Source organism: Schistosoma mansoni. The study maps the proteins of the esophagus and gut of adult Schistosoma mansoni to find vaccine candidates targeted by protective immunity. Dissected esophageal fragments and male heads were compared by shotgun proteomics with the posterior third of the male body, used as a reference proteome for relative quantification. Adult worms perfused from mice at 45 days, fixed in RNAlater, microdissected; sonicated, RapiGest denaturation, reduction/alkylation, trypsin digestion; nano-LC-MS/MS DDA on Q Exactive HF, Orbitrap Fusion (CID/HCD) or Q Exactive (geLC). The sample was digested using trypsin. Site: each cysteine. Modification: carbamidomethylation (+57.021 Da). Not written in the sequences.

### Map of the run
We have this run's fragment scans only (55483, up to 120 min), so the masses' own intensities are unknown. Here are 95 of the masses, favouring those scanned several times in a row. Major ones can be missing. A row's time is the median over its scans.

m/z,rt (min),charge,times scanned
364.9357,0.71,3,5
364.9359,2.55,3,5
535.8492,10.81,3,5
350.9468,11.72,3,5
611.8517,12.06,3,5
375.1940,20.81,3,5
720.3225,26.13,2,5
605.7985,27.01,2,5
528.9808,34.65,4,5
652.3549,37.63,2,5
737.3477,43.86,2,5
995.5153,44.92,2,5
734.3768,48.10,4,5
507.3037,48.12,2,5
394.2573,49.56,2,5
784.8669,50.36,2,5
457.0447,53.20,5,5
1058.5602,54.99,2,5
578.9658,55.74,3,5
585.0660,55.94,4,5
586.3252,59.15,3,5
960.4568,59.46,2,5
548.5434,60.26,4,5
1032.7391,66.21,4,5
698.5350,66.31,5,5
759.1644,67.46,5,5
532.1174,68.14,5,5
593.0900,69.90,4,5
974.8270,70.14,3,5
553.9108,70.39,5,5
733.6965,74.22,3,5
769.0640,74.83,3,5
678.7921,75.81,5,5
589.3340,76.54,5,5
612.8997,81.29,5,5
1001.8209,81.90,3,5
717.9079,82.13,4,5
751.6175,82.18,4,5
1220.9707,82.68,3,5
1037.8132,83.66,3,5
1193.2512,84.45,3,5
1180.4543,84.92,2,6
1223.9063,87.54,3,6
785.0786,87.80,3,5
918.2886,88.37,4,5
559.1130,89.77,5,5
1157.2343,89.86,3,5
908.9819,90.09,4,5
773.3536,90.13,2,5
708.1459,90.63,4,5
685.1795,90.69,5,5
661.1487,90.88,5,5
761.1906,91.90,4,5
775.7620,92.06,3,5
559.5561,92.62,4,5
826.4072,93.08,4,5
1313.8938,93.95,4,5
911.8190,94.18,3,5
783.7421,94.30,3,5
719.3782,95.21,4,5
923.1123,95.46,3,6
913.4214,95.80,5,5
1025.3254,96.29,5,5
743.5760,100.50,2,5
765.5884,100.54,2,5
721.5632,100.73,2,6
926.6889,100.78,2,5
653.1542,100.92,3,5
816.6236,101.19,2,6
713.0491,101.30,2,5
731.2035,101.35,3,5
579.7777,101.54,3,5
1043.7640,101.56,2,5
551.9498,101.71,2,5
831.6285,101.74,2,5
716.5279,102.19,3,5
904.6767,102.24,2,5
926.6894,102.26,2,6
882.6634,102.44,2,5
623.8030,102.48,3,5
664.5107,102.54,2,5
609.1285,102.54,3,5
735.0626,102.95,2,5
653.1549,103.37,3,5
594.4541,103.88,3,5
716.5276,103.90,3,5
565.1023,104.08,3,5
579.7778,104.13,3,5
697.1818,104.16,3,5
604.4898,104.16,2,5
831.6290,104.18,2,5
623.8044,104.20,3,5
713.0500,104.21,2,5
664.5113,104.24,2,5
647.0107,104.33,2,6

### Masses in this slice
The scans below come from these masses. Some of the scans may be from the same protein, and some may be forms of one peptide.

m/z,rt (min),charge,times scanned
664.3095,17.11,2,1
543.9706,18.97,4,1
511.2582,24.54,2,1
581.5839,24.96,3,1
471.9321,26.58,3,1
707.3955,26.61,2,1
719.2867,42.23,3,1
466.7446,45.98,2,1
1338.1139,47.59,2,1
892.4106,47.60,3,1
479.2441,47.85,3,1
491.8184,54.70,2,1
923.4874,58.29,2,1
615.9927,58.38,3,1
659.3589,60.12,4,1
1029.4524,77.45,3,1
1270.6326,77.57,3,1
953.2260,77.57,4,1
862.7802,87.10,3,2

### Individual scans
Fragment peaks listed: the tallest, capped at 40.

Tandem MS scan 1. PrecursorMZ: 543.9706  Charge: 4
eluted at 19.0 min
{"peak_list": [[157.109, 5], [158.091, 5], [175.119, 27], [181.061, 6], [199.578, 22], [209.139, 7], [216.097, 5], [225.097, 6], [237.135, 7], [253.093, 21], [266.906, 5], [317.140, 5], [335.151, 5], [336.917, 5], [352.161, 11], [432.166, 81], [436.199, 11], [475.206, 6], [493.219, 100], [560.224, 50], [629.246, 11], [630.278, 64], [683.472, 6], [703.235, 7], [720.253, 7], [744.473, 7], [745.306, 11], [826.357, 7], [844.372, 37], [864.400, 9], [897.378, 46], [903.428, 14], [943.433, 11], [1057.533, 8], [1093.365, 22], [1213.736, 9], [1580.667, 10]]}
Interpretation: RCDQCEEDHVVDHGTCR, almost certain
Protein: Laminin subunit alpha-1 (A0A5K4FDV5)
Peak assignments: 157.109 is y(1)-H2O+, 158.091 is y(1)-NH3+, 175.119 is y(1)+, 209.139 is internal-HV-CO, 225.097 is internal-DH-CO, 237.135 is internal-HV, 253.093 is internal-DH, 317.140 is b(2)+, 335.151 is y(2)+, 352.161 is internal-DHV, 432.166 is b(3)+, 436.199 is y(3)+, 475.206 is y(4)-H2O+, 493.219 is y(4)+, 560.224 is b(4)+, 630.278 is y(5)+, 703.235 is b(5)-NH3+, 720.253 is b(5)+, 745.306 is y(6)+, 826.357 is y(7)-H2O+, 844.372 is y(7)+, 943.433 is y(8)+, 1093.365 is b(8)+

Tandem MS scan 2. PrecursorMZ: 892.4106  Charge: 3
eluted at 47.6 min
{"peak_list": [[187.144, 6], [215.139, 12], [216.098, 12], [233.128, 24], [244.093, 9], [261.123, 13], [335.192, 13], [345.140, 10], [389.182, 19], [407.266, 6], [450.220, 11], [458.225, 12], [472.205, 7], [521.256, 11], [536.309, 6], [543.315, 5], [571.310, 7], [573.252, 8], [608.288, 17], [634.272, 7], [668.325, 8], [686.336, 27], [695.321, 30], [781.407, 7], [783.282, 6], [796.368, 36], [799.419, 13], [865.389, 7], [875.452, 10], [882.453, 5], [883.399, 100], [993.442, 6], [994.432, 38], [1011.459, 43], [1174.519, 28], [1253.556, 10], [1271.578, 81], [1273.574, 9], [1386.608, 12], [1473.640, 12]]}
Interpretation: LTDQLDITNTSSDPYQSTSSADSTK, almost certain
Protein: Serine/threonine-protein phosphatase (Q9NFN2)
Peak assignments: 187.144 is a(2)+, 215.139 is b(2)+, 216.098 is internal-TN, 233.128 is internal-PY-CO, 244.093 is internal-DQ, 261.123 is internal-PY, 335.192 is y(3)+, 345.140 is internal-TDQ, 389.182 is internal-PYQ, 450.220 is y(4)+, 458.225 is b(4)+, 472.205 is internal-DQLD, 521.256 is y(5)+, 543.315 is a(5)+, 571.310 is b(5)+, 608.288 is y(6)+, 668.325 is b(6)-H2O+, 686.336 is b(6)+, 695.321 is y(7)+, 781.407 is b(7)-H2O+, 796.368 is y(8)+, 799.419 is b(7)+, 865.389 is y(9)-H2O+, 882.453 is b(8)-H2O+, 883.399 is y(9)+, 993.442 is y(10)-H2O+, 994.432 is y(10)-NH3+, 1011.459 is y(10)+, 1174.519 is y(11)+, 1253.556 is y(12)-H2O+, 1271.578 is y(12)+, 1386.608 is y(13)+, 1473.640 is y(14)+

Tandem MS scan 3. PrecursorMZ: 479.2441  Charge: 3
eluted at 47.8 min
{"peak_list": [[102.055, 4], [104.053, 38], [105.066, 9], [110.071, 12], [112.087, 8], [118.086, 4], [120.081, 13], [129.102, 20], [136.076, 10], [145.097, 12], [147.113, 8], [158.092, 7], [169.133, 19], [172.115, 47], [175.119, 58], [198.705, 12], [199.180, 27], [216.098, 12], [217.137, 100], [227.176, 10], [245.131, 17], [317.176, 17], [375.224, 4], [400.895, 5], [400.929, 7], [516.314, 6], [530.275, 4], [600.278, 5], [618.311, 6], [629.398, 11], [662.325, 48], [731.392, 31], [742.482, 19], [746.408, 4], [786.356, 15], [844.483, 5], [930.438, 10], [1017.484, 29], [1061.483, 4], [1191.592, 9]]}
Interpretation: MILMERPFQDR, highly likely
Protein: Laminin subunit alpha-1 (A0A5K4FDV5)
Peak assignments: 102.055 is imm E, 104.053 is imm M, 112.087 is imm R-NH3, 120.081 is imm F, 158.092 is y(1)-NH3+, 175.119 is y(1)+, 199.180 is internal-IL-CO, 217.137 is a(2)+, 227.176 is internal-IL, 245.131 is b(2)+, 530.275 is internal-LMER, 662.325 is y(5)+, 930.438 is y(7)-NH3+, 1061.483 is y(8)-NH3+, 1191.592 is y(9)+

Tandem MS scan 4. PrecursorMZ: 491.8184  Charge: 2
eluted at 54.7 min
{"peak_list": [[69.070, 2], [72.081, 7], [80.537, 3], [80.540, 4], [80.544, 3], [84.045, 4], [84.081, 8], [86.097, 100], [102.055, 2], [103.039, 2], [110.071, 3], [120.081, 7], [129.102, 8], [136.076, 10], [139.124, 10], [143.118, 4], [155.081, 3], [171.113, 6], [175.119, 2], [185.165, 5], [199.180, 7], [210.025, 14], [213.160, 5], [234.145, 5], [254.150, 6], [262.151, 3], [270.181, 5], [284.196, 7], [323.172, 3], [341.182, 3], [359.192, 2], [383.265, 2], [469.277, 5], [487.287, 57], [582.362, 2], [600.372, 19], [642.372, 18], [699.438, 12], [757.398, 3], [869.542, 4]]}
Interpretation: LGIVIPGVSK, almost certain
Protein: Laminin subunit alpha-1 (A0A5K4FDV5)
Peak assignments: 72.081 is imm V, 84.081 is imm K-NH3, 86.097 is imm L/I, 129.102 is y(1)-H2O+, 143.118 is a(2)+, 155.081 is internal-PG, 171.113 is b(2)+, 185.165 is internal-IV-CO, 213.160 is internal-IV, 234.145 is y(2)+, 254.150 is internal-PGV, 270.181 is internal-GIV, 284.196 is b(3)+, 341.182 is internal-PGVS, 383.265 is b(4)+, 469.277 is y(5)-H2O+, 487.287 is y(5)+, 582.362 is y(6)-H2O+, 600.372 is y(6)+, 699.438 is y(7)+, 869.542 is y(9)+

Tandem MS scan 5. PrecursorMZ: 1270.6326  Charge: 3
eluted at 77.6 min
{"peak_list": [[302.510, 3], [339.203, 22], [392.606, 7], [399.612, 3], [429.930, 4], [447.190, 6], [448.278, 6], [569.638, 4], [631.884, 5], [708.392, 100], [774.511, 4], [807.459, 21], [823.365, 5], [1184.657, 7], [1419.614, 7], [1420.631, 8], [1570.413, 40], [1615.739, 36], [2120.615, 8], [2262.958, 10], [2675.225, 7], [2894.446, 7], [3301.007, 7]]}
Interpretation: SMLDVNYGSLSHDPVPLQLGQDCVYTLVPYSLTK, about even
Protein: Laminin subunit alpha-1 (A0A5K4FDV5), if the peptide is right
Peak assignments: 339.203 is internal-PLQ, 447.190 is b(4)+, 448.278 is y(4)+, 708.392 is y(6)+, 807.459 is y(7)+, 823.365 is b(7)+, 1184.657 is y(10)+, 1419.614 is b(13)+, 1615.739 is b(15)+

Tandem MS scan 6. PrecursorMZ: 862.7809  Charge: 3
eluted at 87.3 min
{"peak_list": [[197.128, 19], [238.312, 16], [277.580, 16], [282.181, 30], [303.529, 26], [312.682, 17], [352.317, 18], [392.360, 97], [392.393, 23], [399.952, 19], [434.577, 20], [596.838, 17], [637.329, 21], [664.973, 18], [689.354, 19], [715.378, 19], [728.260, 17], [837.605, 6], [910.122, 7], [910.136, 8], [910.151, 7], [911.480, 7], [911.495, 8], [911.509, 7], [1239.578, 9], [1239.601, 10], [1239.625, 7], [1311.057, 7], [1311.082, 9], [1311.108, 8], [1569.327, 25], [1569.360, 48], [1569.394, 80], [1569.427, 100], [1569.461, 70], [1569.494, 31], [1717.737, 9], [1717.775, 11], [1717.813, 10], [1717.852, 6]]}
Interpretation: QTGFPALITIFSAPNYLDVYNNK, about even
Protein: Serine/threonine-protein phosphatase (Q9NFN2), if the peptide is right
Peak assignments: 637.329 is y(5)+, 715.378 is b(7)+, 911.495 is b(9)-H2O+, 1239.601 is y(10)+

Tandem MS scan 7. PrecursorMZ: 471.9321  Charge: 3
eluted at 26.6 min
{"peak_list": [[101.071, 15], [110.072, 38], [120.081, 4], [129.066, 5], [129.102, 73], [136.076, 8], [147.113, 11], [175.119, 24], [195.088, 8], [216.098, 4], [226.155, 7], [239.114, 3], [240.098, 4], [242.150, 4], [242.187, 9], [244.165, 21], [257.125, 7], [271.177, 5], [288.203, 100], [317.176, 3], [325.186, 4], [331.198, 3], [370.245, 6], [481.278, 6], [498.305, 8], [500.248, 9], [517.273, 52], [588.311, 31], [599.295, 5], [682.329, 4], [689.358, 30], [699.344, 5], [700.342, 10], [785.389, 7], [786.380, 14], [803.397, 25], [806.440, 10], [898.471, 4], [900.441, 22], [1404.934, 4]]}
Interpretation: LKQQINTANDLR, almost certain
Protein: Serine/threonine-protein phosphatase (Q9NFN2)
Peak assignments: 101.071 is imm Q, 175.119 is y(1)+, 216.098 is internal-NT, 242.150 is internal-QI, 242.187 is b(2)+, 257.125 is internal-QQ, 271.177 is y(2)-NH3+, 288.203 is y(2)+, 370.245 is b(3)+, 481.278 is b(4)-NH3+, 498.305 is b(4)+, 500.248 is y(4)-NH3+, 517.273 is y(4)+, 588.311 is y(5)+, 689.358 is y(6)+, 785.389 is y(7)-H2O+, 786.380 is y(7)-NH3+, 803.397 is y(7)+, 898.471 is y(8)-H2O+

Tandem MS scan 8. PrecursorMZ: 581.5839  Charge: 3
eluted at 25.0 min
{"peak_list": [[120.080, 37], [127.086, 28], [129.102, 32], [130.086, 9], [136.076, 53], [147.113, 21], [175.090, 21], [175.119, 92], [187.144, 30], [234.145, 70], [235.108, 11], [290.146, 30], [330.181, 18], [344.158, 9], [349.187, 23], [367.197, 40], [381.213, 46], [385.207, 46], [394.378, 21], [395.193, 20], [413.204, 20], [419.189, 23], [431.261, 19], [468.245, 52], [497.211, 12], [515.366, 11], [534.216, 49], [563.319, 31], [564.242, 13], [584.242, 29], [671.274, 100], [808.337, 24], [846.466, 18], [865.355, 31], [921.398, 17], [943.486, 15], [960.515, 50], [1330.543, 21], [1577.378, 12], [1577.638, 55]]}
Interpretation: (-17.03)-QSTIYGSGTGHHDEDR, almost certain
Protein: Laminin subunit alpha-1 (A0A5K4FDV5)
Peak assignments: 136.076 is imm Y, 175.119 is y(1)+, 290.146 is y(2)+, 385.207 is a(4)+, 395.193 is b(4)-H2O+, 413.204 is b(4)+, 419.189 is y(3)+, 534.216 is y(4)+, 584.242 is y(11)++, 671.274 is y(5)+, 808.337 is y(6)+, 865.355 is y(7)+, 1330.543 is y(12)+

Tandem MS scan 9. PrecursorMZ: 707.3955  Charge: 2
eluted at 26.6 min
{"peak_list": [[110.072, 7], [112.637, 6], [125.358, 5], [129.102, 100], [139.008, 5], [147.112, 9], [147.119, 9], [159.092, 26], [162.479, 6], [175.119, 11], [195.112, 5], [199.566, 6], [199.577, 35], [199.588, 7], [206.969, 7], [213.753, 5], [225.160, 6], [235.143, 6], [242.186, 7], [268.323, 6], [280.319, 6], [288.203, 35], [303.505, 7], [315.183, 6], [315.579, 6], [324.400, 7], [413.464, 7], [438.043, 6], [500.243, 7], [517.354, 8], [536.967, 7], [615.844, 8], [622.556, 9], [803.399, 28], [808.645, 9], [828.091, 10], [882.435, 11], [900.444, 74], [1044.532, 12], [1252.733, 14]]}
Same neutral mass as scan 7, at another charge and at about the same time. Recurring here: that scan's b(2)+, y(1)+, y(2)+ and y(7)+.
Interpretation: LKQQINTANDLR, highly likely
Protein: Serine/threonine-protein phosphatase (Q9NFN2)
Peak assignments: 175.119 is y(1)+, 225.160 is b(2)-NH3+, 242.186 is b(2)+, 288.203 is y(2)+, 500.243 is y(4)-NH3+, 803.399 is y(7)+, 1044.532 is y(9)+

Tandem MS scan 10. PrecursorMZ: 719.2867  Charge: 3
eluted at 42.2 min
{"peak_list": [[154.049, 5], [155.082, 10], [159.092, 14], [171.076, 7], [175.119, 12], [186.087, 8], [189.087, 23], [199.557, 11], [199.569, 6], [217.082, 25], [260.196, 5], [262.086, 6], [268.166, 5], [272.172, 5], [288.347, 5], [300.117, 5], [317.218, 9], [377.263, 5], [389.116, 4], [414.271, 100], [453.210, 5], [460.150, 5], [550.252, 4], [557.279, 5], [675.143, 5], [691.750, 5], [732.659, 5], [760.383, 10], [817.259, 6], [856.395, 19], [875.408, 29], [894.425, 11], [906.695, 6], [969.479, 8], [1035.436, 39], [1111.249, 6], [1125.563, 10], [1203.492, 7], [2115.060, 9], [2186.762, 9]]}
Interpretation: SETCNQDTGQCDCWPGIK, highly likely
Protein: Laminin subunit alpha-1 (A0A5K4FDV5)
Peak assignments: 155.082 is internal-PG, 159.092 is imm W, 186.087 is internal-GQ, 189.087 is a(2)+, 217.082 is b(2)+, 260.196 is y(2)+, 262.086 is internal-TC, 268.166 is internal-PGI, 300.117 is b(3)-H2O+, 317.218 is y(3)+, 414.271 is y(4)+, 460.150 is b(4)-H2O+, 760.383 is y(6)+, 875.408 is y(7)+, 1035.436 is y(8)+, 1203.492 is y(10)-NH3+

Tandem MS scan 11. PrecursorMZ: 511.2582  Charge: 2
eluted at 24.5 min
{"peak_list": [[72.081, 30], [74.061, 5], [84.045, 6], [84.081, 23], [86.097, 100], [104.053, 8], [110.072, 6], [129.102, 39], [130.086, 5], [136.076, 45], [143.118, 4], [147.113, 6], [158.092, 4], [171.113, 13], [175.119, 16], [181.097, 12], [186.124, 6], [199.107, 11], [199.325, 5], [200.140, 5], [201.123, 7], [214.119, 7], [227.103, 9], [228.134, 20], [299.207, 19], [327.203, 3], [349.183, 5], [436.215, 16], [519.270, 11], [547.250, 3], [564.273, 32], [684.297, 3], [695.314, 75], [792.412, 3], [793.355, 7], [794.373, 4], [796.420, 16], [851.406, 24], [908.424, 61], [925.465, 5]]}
Interpretation: IGGVMQSSSR, almost certain
Protein: Laminin subunit alpha-1 (A0A5K4FDV5)
Peak assignments: 72.081 is imm V, 84.045 is imm Q-NH3, 86.097 is imm L/I, 104.053 is imm M, 143.118 is a(2)+, 158.092 is y(1)-NH3+, 171.113 is b(2)+, 175.119 is y(1)+, 200.140 is a(3)+, 214.119 is internal-GGV, 228.134 is b(3)+, 299.207 is a(4)+, 327.203 is b(4)+, 349.183 is y(3)+, 436.215 is y(4)+, 547.250 is y(5)-NH3+, 564.273 is y(5)+, 695.314 is y(6)+, 851.406 is y(8)+, 908.424 is y(9)+

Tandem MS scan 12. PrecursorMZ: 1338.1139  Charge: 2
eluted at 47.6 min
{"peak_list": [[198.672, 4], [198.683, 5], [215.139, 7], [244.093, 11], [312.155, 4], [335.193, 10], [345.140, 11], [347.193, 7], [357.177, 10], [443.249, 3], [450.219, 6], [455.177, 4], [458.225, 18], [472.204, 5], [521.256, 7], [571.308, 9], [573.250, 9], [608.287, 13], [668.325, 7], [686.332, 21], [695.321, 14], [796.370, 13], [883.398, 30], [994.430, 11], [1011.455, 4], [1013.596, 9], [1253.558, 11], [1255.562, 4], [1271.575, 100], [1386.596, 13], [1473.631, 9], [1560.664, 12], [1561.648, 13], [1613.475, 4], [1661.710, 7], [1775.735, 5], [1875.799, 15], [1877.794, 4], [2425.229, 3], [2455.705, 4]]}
The same neutral mass as scan 2, in a different charge state and at about the same time. Recurring here: that scan's y(6)+, y(7)+, y(8)+, y(9)+, y(10)+, y(12)+, y(13)+ and y(14)+.
Interpretation: LTDQLDITNTSSDPYQSTSSADSTK, almost certain
Protein: Serine/threonine-protein phosphatase (Q9NFN2)
Peak assignments: 215.139 is b(2)+, 244.093 is internal-DQ, 312.155 is b(3)-H2O+, 335.193 is y(3)+, 345.140 is internal-TDQ, 357.177 is internal-DQL, 443.249 is internal-LDIT, 450.219 is y(4)+, 458.225 is b(4)+, 472.204 is internal-DQLD, 521.256 is y(5)+, 571.308 is b(5)+, 608.287 is y(6)+, 668.325 is b(6)-H2O+, 686.332 is b(6)+, 695.321 is y(7)+, 796.370 is y(8)+, 883.398 is y(9)+, 994.430 is y(10)-NH3+, 1011.455 is y(10)+, 1253.558 is y(12)-H2O+, 1271.575 is y(12)+, 1386.596 is y(13)+, 1473.631 is y(14)+, 1560.664 is y(15)+, 1661.710 is y(16)+

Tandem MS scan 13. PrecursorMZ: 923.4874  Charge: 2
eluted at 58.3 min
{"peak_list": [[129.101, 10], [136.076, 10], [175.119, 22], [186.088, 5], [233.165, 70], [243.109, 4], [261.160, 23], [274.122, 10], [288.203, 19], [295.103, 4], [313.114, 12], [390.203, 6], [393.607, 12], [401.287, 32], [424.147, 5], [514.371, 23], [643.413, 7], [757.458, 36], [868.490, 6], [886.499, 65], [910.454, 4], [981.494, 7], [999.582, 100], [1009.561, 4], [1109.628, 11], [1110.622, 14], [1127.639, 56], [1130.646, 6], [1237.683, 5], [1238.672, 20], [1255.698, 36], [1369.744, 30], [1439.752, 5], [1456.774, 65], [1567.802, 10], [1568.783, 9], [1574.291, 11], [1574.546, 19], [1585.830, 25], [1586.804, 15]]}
Interpretation: FIESNQQLENEIILR, almost certain
Protein: Laminin subunit alpha-1 (A0A5K4FDV5)
Peak assignments: 175.119 is y(1)+, 233.165 is a(2)+, 243.109 is internal-NQ, 261.160 is b(2)+, 288.203 is y(2)+, 390.203 is b(3)+, 401.287 is y(3)+, 514.371 is y(4)+, 643.413 is y(5)+, 757.458 is y(6)+, 868.490 is y(7)-H2O+, 886.499 is y(7)+, 999.582 is y(8)+, 1109.628 is y(9)-H2O+, 1110.622 is y(9)-NH3+, 1127.639 is y(9)+, 1237.683 is y(10)-H2O+, 1238.672 is y(10)-NH3+, 1255.698 is y(10)+, 1369.744 is y(11)+, 1439.752 is y(12)-NH3+, 1456.774 is y(12)+, 1567.802 is y(13)-H2O+, 1568.783 is y(13)-NH3+, 1585.830 is y(13)+

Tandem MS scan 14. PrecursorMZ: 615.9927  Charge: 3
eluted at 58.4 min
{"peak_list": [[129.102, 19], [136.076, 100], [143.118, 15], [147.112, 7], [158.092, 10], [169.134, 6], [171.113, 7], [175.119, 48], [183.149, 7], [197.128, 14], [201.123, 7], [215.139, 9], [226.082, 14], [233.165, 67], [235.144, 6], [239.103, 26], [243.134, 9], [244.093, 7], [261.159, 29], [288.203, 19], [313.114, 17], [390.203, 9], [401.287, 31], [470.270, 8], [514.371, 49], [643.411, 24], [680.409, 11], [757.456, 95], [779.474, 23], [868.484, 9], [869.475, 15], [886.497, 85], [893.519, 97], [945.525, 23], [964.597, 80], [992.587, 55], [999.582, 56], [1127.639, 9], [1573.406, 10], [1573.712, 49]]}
Same neutral mass as scan 13, at another charge and at about the same time. The peaks in common include that scan's y(2)+, y(3)+, y(4)+, y(5)+, y(6)+, y(7)+, y(8)+ and y(9)+.
Interpretation: FIESNQQLENEIILR, almost certain
Protein: Laminin subunit alpha-1 (A0A5K4FDV5)
Peak assignments: 158.092 is y(1)-NH3+, 175.119 is y(1)+, 215.139 is internal-IE-CO, 226.082 is internal-EN-H2O, 233.165 is a(2)+, 243.134 is internal-IE, 244.093 is internal-EN, 261.159 is b(2)+, 288.203 is y(2)+, 390.203 is b(3)+, 401.287 is y(3)+, 514.371 is y(4)+, 643.411 is y(5)+, 757.456 is y(6)+, 868.484 is y(7)-H2O+, 869.475 is y(7)-NH3+, 886.497 is y(7)+, 999.582 is y(8)+, 1127.639 is y(9)+

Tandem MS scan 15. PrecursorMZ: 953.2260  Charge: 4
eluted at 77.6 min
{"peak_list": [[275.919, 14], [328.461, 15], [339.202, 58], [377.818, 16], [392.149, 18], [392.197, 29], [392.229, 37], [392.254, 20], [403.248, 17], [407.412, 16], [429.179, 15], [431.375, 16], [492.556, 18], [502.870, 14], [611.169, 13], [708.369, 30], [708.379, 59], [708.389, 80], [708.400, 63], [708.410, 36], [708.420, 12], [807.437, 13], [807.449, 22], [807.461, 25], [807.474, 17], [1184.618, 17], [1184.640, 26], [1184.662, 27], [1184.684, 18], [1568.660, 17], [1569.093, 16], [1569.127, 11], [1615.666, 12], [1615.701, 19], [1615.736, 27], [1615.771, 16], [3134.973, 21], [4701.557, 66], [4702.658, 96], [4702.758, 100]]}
Interpretation: SMLDVNYGSLSHDPVPLQLGQDCVYTLVPYSLTK, about even
Protein: Laminin subunit alpha-1 (A0A5K4FDV5), if the peptide is right
Peak assignments: 429.179 is b(4)-H2O+, 708.389 is y(6)+, 807.461 is y(7)+, 1184.662 is y(10)+, 1615.736 is b(15)+

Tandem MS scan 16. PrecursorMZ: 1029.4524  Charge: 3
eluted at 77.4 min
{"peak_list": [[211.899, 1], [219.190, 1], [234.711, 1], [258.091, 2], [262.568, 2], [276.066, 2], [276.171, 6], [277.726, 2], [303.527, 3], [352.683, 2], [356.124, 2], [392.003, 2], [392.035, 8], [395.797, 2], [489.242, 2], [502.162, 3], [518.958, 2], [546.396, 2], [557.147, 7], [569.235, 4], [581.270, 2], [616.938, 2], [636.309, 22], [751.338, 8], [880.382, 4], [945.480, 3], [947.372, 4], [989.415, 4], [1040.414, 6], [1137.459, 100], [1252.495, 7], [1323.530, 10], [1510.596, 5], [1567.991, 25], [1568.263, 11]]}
Interpretation: FKEPPAFGAMCDLLWADPCEDFGQER, highly likely
Protein: Serine/threonine-protein phosphatase (Q9NFN2)
Peak assignments: 258.091 is internal-PC, 276.066 is internal-CD, 276.171 is b(2)+, 489.242 is y(4)+, 502.162 is internal-DPCE, 569.235 is y(9)++, 636.309 is y(5)+, 751.338 is y(6)+, 880.382 is y(7)+, 945.480 is b(9)+, 1040.414 is y(8)+, 1137.459 is y(9)+, 1252.495 is y(10)+, 1323.530 is y(11)+

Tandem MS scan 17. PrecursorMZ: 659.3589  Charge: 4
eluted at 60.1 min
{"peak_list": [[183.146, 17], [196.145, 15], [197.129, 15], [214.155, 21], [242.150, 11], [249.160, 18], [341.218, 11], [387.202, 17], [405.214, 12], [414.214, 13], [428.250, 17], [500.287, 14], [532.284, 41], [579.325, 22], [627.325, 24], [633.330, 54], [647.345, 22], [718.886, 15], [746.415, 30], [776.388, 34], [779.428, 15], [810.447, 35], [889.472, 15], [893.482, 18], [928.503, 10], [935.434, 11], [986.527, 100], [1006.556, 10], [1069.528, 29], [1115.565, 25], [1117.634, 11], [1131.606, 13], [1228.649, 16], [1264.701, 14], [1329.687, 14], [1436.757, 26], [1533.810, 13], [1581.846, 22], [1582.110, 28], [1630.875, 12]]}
Interpretation: QIYIPPELITHTIEPIEQESKR, highly likely
Protein: Laminin subunit alpha-1 (A0A5K4FDV5)
Peak assignments: 214.155 is a(2)+, 242.150 is b(2)+, 387.202 is b(3)-H2O+, 405.214 is b(3)+, 500.287 is b(4)-H2O+, 647.345 is y(5)+, 776.388 is y(6)+, 889.472 is y(7)+, 986.527 is y(8)+, 1115.565 is y(9)+, 1228.649 is y(10)+, 1329.687 is y(11)+, 1630.875 is b(14)-H2O+

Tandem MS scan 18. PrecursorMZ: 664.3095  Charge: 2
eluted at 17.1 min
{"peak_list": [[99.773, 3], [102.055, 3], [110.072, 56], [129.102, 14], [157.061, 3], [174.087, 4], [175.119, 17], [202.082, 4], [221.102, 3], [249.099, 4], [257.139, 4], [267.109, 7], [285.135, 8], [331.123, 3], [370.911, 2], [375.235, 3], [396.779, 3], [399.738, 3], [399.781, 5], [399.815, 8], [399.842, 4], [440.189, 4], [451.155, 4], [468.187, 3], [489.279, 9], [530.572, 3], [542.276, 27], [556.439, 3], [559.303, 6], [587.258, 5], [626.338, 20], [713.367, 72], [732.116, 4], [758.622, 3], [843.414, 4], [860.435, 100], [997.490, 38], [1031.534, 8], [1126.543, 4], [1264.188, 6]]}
Interpretation: NSEHFSHNTVR, almost certain
Protein: Serine/threonine-protein phosphatase (Q9NFN2)
Peak assignments: 102.055 is imm E, 110.072 is imm H, 174.087 is a(2)+, 175.119 is y(1)+, 202.082 is b(2)+, 249.099 is internal-EH-H2O, 257.139 is internal-HF-CO, 267.109 is internal-EH, 285.135 is internal-HF, 331.123 is b(3)+, 375.235 is y(3)+, 440.189 is a(4)+, 451.155 is b(4)-NH3+, 468.187 is b(4)+, 489.279 is y(4)+, 626.338 is y(5)+, 713.367 is y(6)+, 843.414 is y(7)-NH3+, 860.435 is y(7)+, 997.490 is y(8)+, 1126.543 is y(9)+

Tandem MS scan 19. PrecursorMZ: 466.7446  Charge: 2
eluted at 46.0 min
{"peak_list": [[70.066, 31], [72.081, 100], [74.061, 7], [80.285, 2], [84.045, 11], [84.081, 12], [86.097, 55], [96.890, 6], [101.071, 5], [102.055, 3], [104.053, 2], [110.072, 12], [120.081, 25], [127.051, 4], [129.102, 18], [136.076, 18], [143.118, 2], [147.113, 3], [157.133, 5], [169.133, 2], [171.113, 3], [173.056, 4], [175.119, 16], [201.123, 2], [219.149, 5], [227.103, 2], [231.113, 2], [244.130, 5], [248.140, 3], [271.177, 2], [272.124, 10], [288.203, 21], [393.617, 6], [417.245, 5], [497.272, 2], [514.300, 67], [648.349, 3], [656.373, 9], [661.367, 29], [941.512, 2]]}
Interpretation: GDVFPEIR, almost certain
Protein: Laminin subunit alpha-1 (A0A5K4FDV5)
Peak assignments: 70.066 is imm P, 72.081 is imm V, 84.045 is imm E-H2O, 86.097 is imm L/I, 102.055 is imm E, 120.081 is imm F, 173.056 is b(2)+, 175.119 is y(1)+, 227.103 is internal-PE, 244.130 is a(3)+, 271.177 is y(2)-NH3+, 272.124 is b(3)+, 288.203 is y(2)+, 417.245 is y(3)+, 497.272 is y(4)-NH3+, 514.300 is y(4)+, 661.367 is y(5)+

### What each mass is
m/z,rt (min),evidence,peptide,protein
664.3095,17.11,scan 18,NSEHFSHNTVR,Serine/threonine-protein phosphatase (Q9NFN2)
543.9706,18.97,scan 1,RCDQCEEDHVVDHGTCR,Laminin subunit alpha-1 (A0A5K4FDV5)
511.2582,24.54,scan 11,IGGVMQSSSR,Laminin subunit alpha-1 (A0A5K4FDV5)
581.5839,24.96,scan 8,(-17.03)-QSTIYGSGTGHHDEDR,Laminin subunit alpha-1 (A0A5K4FDV5)
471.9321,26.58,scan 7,LKQQINTANDLR,Serine/threonine-protein phosphatase (Q9NFN2)
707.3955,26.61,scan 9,LKQQINTANDLR,Serine/threonine-protein phosphatase (Q9NFN2)
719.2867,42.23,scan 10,SETCNQDTGQCDCWPGIK,Laminin subunit alpha-1 (A0A5K4FDV5)
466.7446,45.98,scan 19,GDVFPEIR,Laminin subunit alpha-1 (A0A5K4FDV5)
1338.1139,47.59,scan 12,LTDQLDITNTSSDPYQSTSSADSTK,Serine/threonine-protein phosphatase (Q9NFN2)
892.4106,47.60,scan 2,LTDQLDITNTSSDPYQSTSSADSTK,Serine/threonine-protein phosphatase (Q9NFN2)
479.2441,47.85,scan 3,MILMERPFQDR,Laminin subunit alpha-1 (A0A5K4FDV5)
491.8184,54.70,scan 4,LGIVIPGVSK,Laminin subunit alpha-1 (A0A5K4FDV5)
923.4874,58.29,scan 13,FIESNQQLENEIILR,Laminin subunit alpha-1 (A0A5K4FDV5)
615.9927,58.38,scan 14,FIESNQQLENEIILR,Laminin subunit alpha-1 (A0A5K4FDV5)
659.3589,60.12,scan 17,QIYIPPELITHTIEPIEQESKR,Laminin subunit alpha-1 (A0A5K4FDV5)
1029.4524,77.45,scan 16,FKEPPAFGAMCDLLWADPCEDFGQER,Serine/threonine-protein phosphatase (Q9NFN2)
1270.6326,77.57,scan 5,SMLDVNYGSLSHDPVPLQLGQDCVYTLVPYSLTK (uncertain),"Laminin subunit alpha-1 (A0A5K4FDV5), if the peptide is right"
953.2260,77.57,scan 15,SMLDVNYGSLSHDPVPLQLGQDCVYTLVPYSLTK (uncertain),"Laminin subunit alpha-1 (A0A5K4FDV5), if the peptide is right"
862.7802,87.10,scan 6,QTGFPALITIFSAPNYLDVYNNK (uncertain),"Serine/threonine-protein phosphatase (Q9NFN2), if the peptide is right"

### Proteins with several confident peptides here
- Scans 1, 3, 4, 8, 10, 11, 13, 14, 17 and 19: 9 peptides of Laminin subunit alpha-1 (A0A5K4FDV5). These scans cover residues 1822-1839, 1842-1858, 1906-1920, 2160-2181, 2515-2533, 2558-2567, 2788-2803 and 2983-2992 of its 3681 residues. Scans 5 and 15 may belong here too.
- Scans 2, 7, 9, 12, 16 and 18: 4 peptides of Serine/threonine-protein phosphatase (Q9NFN2). These scans cover residues 215-251, 558-569 and 573-597 of its 644 residues. Scan 6 may belong here too.